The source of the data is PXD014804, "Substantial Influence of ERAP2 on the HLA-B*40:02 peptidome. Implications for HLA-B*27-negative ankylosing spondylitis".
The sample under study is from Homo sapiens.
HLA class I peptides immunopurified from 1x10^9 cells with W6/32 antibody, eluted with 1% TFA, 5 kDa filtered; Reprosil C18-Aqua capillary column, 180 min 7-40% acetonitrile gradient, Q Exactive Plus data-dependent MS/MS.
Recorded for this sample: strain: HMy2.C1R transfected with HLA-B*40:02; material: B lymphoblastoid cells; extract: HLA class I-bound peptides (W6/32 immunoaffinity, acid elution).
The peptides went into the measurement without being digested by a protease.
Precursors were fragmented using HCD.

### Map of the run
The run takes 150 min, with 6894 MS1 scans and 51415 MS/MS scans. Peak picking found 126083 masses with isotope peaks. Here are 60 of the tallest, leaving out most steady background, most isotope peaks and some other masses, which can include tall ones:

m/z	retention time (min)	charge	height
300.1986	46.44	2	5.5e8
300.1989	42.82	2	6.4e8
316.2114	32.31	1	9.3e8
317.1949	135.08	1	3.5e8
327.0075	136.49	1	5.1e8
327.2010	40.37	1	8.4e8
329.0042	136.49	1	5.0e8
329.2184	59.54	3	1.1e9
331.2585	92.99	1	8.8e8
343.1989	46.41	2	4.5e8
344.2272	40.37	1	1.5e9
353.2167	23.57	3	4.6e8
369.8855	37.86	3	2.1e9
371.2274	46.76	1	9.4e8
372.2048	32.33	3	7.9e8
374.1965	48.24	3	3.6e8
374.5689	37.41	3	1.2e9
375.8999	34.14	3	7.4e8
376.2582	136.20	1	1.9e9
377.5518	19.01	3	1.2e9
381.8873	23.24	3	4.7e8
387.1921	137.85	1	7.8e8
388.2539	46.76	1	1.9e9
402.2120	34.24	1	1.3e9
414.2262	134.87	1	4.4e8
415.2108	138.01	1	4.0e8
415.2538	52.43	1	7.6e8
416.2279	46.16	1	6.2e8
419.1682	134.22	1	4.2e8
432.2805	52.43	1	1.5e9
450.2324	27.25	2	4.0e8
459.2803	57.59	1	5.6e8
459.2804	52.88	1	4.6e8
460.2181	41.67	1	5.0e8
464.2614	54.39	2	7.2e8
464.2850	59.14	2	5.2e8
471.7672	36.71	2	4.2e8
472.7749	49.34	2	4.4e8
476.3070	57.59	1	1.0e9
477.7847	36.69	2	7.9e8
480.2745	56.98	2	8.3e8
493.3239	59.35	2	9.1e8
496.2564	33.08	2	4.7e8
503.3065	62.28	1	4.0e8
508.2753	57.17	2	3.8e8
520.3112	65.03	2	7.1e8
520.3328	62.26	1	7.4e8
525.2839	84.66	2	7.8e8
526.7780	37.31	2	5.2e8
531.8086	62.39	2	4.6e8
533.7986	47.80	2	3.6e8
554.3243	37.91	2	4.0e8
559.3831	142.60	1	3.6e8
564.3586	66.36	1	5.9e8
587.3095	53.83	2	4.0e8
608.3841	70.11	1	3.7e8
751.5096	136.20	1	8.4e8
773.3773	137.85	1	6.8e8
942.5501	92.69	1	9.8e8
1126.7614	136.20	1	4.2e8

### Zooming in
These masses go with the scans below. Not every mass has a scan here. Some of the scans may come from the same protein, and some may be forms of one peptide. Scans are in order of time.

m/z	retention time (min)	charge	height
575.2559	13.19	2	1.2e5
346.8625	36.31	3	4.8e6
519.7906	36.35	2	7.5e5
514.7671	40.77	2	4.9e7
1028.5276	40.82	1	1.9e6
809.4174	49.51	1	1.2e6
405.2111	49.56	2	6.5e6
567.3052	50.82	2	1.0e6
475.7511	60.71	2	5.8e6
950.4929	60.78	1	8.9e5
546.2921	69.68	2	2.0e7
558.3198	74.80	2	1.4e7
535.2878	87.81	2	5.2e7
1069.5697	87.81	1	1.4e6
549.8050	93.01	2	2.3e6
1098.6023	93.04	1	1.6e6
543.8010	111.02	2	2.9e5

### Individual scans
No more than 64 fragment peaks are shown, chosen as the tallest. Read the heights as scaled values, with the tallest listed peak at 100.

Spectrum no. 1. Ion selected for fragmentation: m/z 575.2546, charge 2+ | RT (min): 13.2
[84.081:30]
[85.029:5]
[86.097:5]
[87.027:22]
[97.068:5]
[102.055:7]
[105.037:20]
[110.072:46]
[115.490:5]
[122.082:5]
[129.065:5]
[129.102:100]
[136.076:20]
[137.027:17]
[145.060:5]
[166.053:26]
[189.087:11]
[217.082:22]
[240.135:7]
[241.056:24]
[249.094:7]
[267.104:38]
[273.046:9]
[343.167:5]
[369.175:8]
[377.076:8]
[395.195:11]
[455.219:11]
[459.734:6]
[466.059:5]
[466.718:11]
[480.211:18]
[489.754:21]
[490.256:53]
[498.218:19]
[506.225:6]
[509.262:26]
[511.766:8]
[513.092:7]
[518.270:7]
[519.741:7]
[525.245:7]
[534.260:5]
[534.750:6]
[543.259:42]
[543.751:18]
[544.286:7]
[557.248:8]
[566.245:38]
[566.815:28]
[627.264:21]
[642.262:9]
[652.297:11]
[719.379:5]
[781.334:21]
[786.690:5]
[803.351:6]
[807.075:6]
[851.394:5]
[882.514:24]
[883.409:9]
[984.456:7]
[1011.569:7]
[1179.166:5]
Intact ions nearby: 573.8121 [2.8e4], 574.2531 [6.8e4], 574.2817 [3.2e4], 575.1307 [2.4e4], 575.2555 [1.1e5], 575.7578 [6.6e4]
Marked peaks:
ion	m/z
Imm-K-NH3	84.08
Imm-E	102.06
y1	166.05
y2-H2O	249.09
y2	267.10
b3	369.18
y3	395.20
y7++	455.22
b4-H2O	480.21
b4	498.22
y4-NH3	506.23
y8++	519.74
precursor-CH4SO++	543.26
precursor-H2O++	566.25
b5	627.26
y5	652.30
y6	781.33
b7	883.41
b8	984.46
Plausible peptides:
#1 [Gln->pyro-Glu]-QEKEEQKTM[Oxidation], probability 0.90

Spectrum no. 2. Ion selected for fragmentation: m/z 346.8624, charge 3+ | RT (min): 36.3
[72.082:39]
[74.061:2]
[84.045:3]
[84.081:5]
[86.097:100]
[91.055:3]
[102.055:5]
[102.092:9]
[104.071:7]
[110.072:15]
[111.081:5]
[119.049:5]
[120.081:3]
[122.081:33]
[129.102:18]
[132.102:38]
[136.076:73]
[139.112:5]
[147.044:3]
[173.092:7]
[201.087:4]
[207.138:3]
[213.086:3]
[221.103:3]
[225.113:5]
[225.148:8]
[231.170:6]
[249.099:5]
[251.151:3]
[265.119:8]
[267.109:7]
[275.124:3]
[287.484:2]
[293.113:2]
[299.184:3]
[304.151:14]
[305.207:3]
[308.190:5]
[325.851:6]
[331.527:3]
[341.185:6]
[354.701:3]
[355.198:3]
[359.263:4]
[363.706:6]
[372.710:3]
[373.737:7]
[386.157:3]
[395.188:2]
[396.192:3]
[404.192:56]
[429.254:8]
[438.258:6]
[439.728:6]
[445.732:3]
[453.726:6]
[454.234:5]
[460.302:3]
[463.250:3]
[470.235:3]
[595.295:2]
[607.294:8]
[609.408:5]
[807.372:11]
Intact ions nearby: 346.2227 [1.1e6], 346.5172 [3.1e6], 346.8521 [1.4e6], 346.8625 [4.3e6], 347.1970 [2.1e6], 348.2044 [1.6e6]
Marked peaks:
ion	m/z
Imm-V	72.08
Imm-E-H2O	84.05
Imm-K-NH3	84.08
Imm-L/I	86.10
Imm-E	102.06
Imm-H	110.07
y1	132.10
Imm-Y	136.08
y2	231.17
EH-H2O internal	249.10
HI internal	251.15
a2	265.12
EH internal	267.11
HH internal	275.12
b2	293.11
y5++	305.21
precursor-NH3+++	341.19
y3	359.26
y6++	373.74
b6-NH3++	396.19
y7-H2O++	429.25
y7++	438.26
b7-NH3++	445.73
y5	609.41
Plausible peptides:
#1 YEHHIKVL, probability 0.99

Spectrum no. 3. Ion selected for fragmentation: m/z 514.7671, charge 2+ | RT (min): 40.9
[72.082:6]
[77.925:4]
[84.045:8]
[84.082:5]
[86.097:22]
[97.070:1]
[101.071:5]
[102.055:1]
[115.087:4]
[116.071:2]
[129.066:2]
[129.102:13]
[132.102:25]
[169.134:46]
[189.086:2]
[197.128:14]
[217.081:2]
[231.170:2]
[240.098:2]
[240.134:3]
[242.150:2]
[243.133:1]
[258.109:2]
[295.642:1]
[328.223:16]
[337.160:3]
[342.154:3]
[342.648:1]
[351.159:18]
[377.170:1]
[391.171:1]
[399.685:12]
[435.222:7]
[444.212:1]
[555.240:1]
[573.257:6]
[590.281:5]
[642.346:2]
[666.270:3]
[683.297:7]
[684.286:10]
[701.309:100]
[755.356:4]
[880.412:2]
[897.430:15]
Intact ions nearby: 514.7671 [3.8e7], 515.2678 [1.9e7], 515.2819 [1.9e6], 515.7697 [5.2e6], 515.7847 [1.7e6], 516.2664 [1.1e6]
Marked peaks:
ion	m/z
Imm-V	72.08
Imm-E-H2O	84.05
Imm-K-NH3	84.08
Imm-L/I	86.10
Imm-Q	101.07
Imm-E	102.06
y1	132.10
PV-CO internal	169.13
PV internal	197.13
y2	231.17
EQ-H2O internal	240.10
b2-H2O	240.13
EQ internal	258.11
y3	328.22
b6-H2O++	342.15
b6-NH3++	342.65
b6++	351.16
b7-NH3++	391.17
b7++	399.69
b4	444.21
b5-H2O	555.24
b5	573.26
b6-H2O	683.30
b6-NH3	684.29
b6	701.31
b8-NH3	880.41
b8	897.43
Plausible peptides:
#1 KEGEEQPVL, probability 0.99

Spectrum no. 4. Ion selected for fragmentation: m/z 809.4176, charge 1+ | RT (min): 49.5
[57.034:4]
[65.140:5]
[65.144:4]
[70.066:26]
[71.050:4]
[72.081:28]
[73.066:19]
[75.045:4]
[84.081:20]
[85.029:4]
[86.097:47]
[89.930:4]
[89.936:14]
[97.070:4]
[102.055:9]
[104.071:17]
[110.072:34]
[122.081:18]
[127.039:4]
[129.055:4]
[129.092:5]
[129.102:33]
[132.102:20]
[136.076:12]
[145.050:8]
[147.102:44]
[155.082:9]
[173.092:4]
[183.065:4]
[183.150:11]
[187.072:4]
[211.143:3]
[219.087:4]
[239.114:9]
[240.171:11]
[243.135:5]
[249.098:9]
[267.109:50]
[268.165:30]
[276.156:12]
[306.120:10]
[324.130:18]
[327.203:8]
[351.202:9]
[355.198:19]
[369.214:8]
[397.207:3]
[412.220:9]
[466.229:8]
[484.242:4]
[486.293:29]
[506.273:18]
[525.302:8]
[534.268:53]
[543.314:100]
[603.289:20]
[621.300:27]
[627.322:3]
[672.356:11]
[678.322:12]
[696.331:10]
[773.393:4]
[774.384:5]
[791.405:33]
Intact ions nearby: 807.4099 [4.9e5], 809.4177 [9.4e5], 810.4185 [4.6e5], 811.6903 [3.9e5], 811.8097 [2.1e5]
Marked peaks:
ion	m/z
Imm-P	70.07
Imm-L/I	86.10
Imm-E	102.06
Imm-H	110.07
y1	132.10
GP internal	155.08
PI-CO internal	183.15
EG internal	187.07
PI internal	211.14
a2	239.11
b2	267.11
GPI internal	268.17
y3	276.16
b3	324.13
GPIS internal	355.20
EGPI internal	397.21
y5	486.29
a5	506.27
y6-H2O	525.30
b5	534.27
y6	543.31
b6-H2O	603.29
b6	621.30
y7	672.36
b7	678.32
precursor-H2O	791.41
Plausible peptides:
#1 HEGPISGL, probability 0.99

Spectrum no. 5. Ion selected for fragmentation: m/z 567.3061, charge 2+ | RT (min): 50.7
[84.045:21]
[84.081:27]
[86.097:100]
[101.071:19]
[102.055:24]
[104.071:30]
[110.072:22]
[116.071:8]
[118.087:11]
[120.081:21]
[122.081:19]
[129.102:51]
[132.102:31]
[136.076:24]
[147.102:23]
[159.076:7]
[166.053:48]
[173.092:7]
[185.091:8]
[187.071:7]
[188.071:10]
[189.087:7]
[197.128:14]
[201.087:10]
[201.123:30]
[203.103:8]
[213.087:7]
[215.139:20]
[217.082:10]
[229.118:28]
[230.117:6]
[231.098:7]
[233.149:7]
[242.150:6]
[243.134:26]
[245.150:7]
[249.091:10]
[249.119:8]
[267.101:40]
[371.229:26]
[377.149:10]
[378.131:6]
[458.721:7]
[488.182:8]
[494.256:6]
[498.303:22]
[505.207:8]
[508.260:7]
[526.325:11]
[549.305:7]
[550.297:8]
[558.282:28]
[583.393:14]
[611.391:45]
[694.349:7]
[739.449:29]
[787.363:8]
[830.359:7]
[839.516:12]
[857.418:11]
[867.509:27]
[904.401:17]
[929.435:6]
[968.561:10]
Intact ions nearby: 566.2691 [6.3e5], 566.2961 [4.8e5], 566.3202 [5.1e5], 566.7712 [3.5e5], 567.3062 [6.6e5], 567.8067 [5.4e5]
Marked peaks:
ion	m/z
Imm-Q-NH3	84.05
Imm-L/I	86.10
Imm-Q	101.07
y1-CH4SO	102.06
y1	166.05
y2-CH4SO	203.10
y2-H2O	249.09
y2	267.10
y3-H2O	377.15
y3-NH3	378.13
b4	498.30
y4-H2O	505.21
a5	583.39
b5	611.39
b6	739.45
a7	839.52
b7	867.51
b8	968.56
Plausible peptides:
#1 RDLLIQQTM[Oxidation], probability 0.90

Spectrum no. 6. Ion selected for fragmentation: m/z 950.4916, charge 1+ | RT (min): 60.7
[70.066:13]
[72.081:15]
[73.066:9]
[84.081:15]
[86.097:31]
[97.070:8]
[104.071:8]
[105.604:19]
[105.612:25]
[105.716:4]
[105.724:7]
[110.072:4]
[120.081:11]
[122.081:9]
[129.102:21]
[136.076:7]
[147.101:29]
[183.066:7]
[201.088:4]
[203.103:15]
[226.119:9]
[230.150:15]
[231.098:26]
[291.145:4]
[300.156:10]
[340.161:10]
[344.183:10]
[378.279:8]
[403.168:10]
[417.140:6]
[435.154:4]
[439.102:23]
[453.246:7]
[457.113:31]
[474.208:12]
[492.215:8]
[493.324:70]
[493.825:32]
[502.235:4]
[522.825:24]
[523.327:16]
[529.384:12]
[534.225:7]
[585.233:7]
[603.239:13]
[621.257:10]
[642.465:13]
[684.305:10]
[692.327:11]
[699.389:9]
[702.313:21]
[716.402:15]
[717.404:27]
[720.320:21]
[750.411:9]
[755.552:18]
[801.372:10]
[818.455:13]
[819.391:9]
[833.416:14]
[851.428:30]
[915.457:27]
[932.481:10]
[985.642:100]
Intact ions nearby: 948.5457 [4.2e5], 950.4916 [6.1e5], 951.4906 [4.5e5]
Marked peaks:
ion	m/z
Imm-V	72.08
Imm-L/I	86.10
b3	300.16
b5	534.23
b6-H2O	603.24
b6	621.26
a7	692.33
b7-H2O	702.31
b7	720.32
b8-H2O	801.37
b8	819.39
y8-H2O	833.42
y8	851.43
precursor-H2O	932.48
Plausible peptides:
#1 VEASM[Oxidation]SVVL, probability 0.99

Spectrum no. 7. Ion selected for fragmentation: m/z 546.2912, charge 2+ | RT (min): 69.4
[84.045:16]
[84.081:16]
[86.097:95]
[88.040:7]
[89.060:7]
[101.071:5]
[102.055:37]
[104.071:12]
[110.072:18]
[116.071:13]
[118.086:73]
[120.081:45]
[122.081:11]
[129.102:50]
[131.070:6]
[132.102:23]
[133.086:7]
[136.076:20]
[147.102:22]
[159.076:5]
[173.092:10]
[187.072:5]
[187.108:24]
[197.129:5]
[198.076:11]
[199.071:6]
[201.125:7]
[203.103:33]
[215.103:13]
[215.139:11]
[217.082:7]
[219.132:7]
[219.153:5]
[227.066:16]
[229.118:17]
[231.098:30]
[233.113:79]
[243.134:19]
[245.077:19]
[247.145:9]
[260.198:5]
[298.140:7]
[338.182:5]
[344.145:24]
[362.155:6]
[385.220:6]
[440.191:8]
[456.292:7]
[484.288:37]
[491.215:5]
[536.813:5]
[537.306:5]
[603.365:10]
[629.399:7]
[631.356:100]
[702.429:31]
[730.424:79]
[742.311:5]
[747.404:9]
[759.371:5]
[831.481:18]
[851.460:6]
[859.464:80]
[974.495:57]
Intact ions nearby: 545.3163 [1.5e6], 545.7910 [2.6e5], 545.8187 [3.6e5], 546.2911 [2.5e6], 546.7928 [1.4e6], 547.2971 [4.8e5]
Marked peaks:
ion	m/z
Imm-E-H2O	84.05
Imm-D	88.04
Imm-E	102.06
y1	118.09
Imm-F	120.08
EV-CO internal	201.13
y2-H2O	215.10
ED-CO internal	217.08
ED-H2O internal	227.07
EV internal	229.12
y2	233.11
ED internal	245.08
VF internal	247.15
y3-H2O	344.15
y3	362.16
b3	385.22
a4	456.29
b4	484.29
FVED internal	491.22
a5	603.37
b5	631.36
a6	702.43
b6	730.42
b7	859.46
b8	974.50
Plausible peptides:
#1 REVVFVEDV, probability 0.99

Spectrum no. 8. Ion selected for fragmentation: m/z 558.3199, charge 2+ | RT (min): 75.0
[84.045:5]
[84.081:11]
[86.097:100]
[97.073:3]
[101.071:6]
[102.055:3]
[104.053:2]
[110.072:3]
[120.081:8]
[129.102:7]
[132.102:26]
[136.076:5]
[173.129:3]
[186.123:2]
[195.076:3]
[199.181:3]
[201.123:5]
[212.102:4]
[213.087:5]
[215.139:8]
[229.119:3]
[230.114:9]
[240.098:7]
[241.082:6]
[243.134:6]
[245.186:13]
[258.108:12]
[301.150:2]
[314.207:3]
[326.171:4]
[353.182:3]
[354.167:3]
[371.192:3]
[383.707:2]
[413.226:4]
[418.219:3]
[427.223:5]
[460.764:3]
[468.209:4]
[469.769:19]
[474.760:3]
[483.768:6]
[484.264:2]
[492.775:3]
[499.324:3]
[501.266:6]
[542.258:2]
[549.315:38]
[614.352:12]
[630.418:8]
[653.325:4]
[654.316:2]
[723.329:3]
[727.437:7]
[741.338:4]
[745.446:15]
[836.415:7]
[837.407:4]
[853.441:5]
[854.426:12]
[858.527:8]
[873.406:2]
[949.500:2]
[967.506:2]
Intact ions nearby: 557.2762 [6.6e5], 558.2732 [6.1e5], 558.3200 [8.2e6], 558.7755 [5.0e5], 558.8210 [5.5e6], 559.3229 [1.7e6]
Marked peaks:
ion	m/z
Imm-E-H2O	84.05
Imm-K-NH3	84.08
Imm-L/I	86.10
a1	101.07
Imm-E	102.06
y1	132.10
SL-CO internal	173.13
GK internal	186.12
SL internal	201.12
EI-CO internal	215.14
ID internal	229.12
a2	230.11
b2-H2O	240.10
b2-NH3	241.08
EI internal	243.13
y2	245.19
b2	258.11
DGK internal	301.15
SLL internal	314.21
b3-H2O	353.18
b3-NH3	354.17
b3	371.19
b8-H2O++	427.22
b4-H2O	468.21
b9-H2O++	483.77
b9++	492.78
precursor-H2O++	549.32
y6	630.42
b6-H2O	653.33
y7-H2O	727.44
b7-NH3	741.34
y7	745.45
b8-H2O	853.44
b8-NH3	854.43
y8	858.53
b9-NH3	967.51
Plausible peptides:
#1 QEIDGKSLLL, probability 0.99

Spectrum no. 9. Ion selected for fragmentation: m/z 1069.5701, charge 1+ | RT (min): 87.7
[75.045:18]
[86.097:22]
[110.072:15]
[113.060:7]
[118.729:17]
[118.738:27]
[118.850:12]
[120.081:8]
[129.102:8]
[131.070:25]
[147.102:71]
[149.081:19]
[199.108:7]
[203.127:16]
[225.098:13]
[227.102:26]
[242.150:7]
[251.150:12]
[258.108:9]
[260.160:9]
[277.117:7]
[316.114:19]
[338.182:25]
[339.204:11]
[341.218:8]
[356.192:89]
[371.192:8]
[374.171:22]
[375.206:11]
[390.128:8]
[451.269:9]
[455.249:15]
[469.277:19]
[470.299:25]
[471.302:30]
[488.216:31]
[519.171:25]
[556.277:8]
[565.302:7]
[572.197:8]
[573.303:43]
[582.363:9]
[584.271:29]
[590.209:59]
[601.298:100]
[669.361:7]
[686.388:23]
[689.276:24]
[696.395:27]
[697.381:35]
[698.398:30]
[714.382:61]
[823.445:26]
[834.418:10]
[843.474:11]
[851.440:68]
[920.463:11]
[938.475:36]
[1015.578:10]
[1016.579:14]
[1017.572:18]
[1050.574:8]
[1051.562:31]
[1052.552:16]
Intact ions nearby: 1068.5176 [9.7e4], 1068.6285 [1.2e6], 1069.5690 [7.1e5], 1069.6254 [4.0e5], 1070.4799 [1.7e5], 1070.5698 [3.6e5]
Marked peaks:
ion	m/z
Imm-L/I	86.10
Imm-H	110.07
Imm-F	120.08
a2	199.11
HS internal	225.10
b2	227.10
IH internal	251.15
EF internal	277.12
y3-H2O	338.18
NLI internal	341.22
y3	356.19
b3	374.17
FNL internal	375.21
y4-H2O	451.27
y4	469.28
b4	488.22
a5	573.30
y5	582.36
b5-NH3	584.27
b5	601.30
a6	686.39
b6	714.38
a7	823.45
b7-NH3	834.42
y7	843.47
b7	851.44
b8-H2O	920.46
b8	938.48
precursor-H2O	1051.56
precursor-NH3	1052.55
Plausible peptides:
#1 PEFNLIHSL, probability 0.99

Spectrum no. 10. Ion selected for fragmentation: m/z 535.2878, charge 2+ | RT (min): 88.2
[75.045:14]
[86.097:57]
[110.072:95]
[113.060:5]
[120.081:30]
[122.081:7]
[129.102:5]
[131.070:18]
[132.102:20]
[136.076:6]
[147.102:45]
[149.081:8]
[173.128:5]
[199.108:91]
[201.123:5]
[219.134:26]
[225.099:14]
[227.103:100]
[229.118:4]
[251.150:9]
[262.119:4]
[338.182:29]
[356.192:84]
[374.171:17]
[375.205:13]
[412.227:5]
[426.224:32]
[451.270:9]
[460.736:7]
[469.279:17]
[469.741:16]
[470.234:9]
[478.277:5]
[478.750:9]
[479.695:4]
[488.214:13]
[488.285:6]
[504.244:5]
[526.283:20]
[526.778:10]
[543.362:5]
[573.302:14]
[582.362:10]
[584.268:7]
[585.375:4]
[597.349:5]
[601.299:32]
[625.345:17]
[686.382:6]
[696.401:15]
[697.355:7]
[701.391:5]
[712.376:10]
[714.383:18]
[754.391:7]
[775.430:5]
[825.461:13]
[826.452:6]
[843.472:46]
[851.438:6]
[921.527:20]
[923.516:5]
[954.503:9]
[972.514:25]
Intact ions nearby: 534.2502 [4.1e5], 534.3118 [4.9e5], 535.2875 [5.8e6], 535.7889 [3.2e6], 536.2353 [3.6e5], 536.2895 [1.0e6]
Same neutral mass as scan 9, at another charge. The peaks in common include scan 9's b4, b5, b6, b7, y3, y4, y5 and y7.
Marked peaks:
ion	m/z
Imm-L/I	86.10
Imm-H	110.07
Imm-F	120.08
y1	132.10
a2	199.11
y2-H2O	201.12
y2	219.13
HS internal	225.10
b2	227.10
IH internal	251.15
FN internal	262.12
y3-H2O	338.18
y3	356.19
b3	374.17
FNL internal	375.21
b7++	426.22
y4-H2O	451.27
b8-H2O++	460.74
y4	469.28
b8++	469.74
NLIH internal	478.28
b4	488.21
FNLI internal	488.29
EFNL internal	504.24
precursor-H2O++	526.28
precursor-NH3++	526.78
a5	573.30
y5	582.36
b5-NH3	584.27
b5	601.30
y6	696.40
b6-NH3	697.36
b6	714.38
y7-H2O	825.46
y7-NH3	826.45
y7	843.47
b7	851.44
y8-H2O	954.50
y8	972.51
Plausible peptides:
#1 PEFNLIHSL, probability 0.99

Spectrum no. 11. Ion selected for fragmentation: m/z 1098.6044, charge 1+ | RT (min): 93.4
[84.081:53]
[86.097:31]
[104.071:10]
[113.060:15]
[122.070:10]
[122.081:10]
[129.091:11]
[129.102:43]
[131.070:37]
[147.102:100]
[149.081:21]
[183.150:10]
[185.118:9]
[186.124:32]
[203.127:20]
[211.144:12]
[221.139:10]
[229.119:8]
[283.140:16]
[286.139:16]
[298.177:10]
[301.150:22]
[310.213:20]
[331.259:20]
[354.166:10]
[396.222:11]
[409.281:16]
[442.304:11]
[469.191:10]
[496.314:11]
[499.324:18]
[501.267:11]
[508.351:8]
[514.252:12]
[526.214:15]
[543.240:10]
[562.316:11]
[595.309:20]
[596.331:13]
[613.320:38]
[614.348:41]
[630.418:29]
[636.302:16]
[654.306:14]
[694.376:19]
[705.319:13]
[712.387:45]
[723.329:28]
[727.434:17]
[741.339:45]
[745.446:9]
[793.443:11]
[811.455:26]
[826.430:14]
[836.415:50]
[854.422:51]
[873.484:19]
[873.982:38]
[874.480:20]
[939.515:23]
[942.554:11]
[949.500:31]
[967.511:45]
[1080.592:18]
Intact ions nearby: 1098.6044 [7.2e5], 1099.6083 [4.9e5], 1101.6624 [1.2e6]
Against scan 8, this peptide measures about 17.03 Da lighter. Recurring here: that scan's y6 and y7. Moved by the same mass: scan 8's b3 to 354.17.
Marked peaks:
ion	m/z
Imm-K-NH3	84.08
Imm-L/I	86.10
IDG internal	286.14
DGK internal	301.15
b3	354.17
KSLL internal	442.30
b4	469.19
b5	526.21
y6	630.42
b6-H2O	636.30
b6	654.31
b7-H2O	723.33
y7-H2O	727.43
b7	741.34
y7	745.45
a8	826.43
b8-H2O	836.42
b8	854.42
a9	939.52
b9-H2O	949.50
b9	967.51
precursor-H2O	1080.59
Plausible peptides:
#1 [Gln->pyro-Glu]-QEIDGKSLLL, probability 0.99

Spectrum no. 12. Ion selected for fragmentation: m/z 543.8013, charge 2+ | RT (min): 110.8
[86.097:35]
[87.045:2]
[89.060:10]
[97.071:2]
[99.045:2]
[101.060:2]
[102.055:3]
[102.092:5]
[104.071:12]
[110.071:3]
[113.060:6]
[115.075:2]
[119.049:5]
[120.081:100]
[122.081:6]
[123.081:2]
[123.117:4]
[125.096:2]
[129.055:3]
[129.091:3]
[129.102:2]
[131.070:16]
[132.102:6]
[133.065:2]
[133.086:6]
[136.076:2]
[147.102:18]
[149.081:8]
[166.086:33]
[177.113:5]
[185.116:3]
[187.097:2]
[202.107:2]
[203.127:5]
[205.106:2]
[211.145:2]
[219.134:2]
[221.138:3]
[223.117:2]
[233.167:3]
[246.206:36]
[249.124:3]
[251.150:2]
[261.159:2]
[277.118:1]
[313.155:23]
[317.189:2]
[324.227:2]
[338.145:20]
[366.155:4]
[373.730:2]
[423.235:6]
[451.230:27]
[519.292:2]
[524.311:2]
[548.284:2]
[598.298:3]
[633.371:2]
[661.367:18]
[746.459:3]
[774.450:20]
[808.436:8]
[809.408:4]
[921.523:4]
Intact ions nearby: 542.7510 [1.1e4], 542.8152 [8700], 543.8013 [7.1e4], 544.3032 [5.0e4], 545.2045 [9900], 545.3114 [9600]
Marked peaks:
ion	m/z
Imm-L/I	86.10
Imm-E	102.06
Imm-H	110.07
Imm-F	120.08
y1	166.09
IP internal	211.15
LF-CO internal	233.17
HI internal	251.15
LF internal	261.16
y2	313.16
IPL internal	324.23
b3	338.15
a4	423.24
b4	451.23
b5	548.28
a6	633.37
b6	661.37
a7	746.46
b7	774.45
b8	921.52
Plausible peptides:
#1 AEHIPLLFF, probability 0.99

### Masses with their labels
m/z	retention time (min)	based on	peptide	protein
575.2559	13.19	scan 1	[Gln->pyro-Glu]-QEKEEQKTM[Oxidation]	SF3B2
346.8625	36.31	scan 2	YEHHIKVL	SAMD1
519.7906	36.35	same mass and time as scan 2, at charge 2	YEHHIKVL	SAMD1
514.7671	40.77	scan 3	KEGEEQPVL	UBR5
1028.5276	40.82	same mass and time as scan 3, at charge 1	KEGEEQPVL	UBR5
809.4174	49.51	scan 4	HEGPISGL	PWP2
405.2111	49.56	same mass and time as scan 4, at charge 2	HEGPISGL	PWP2
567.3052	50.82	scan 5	RDLLIQQTM[Oxidation]	UBR5
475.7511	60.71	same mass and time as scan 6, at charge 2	VEASM[Oxidation]SVVL	RETSAT
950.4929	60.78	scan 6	VEASM[Oxidation]SVVL	RETSAT
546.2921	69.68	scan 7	REVVFVEDV	UBR5
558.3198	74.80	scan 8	QEIDGKSLLL	SAMD1 (or a close relative)
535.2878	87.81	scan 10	PEFNLIHSL	PWP2
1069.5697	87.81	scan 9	PEFNLIHSL	PWP2
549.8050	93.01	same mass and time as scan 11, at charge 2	[Gln->pyro-Glu]-QEIDGKSLLL	SAMD1 (or a close relative)
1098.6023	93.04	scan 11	[Gln->pyro-Glu]-QEIDGKSLLL	SAMD1 (or a close relative)
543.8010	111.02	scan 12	AEHIPLLFF	RETSAT

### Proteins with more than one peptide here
- Scans 2, 8 and 11: 2 peptides of Sterile alpha motif domain-containing protein 1 (SAMD1, Q6SPF0). These scans cover residues 486-495 and 516-523 of its 538 residues. 1 of the peptides could also come from a close relative.
- Scans 3, 5 and 7: 3 peptides of E3 ubiquitin-protein ligase UBR5 (UBR5, O95071). These scans cover residues 654-662, 2120-2128 and 2248-2256 of its 2799 residues.
- Scans 4, 9 and 10: 2 peptides of Periodic tryptophan protein 2 homolog (PWP2, Q15269). These scans cover residues 318-326 and 500-507 of its 919 residues.
- Scans 6 and 12: 2 peptides of All-trans-retinol 13,14-reductase (RETSAT, Q6NUM9). These scans cover residues 432-440 and 494-502 of its 610 residues.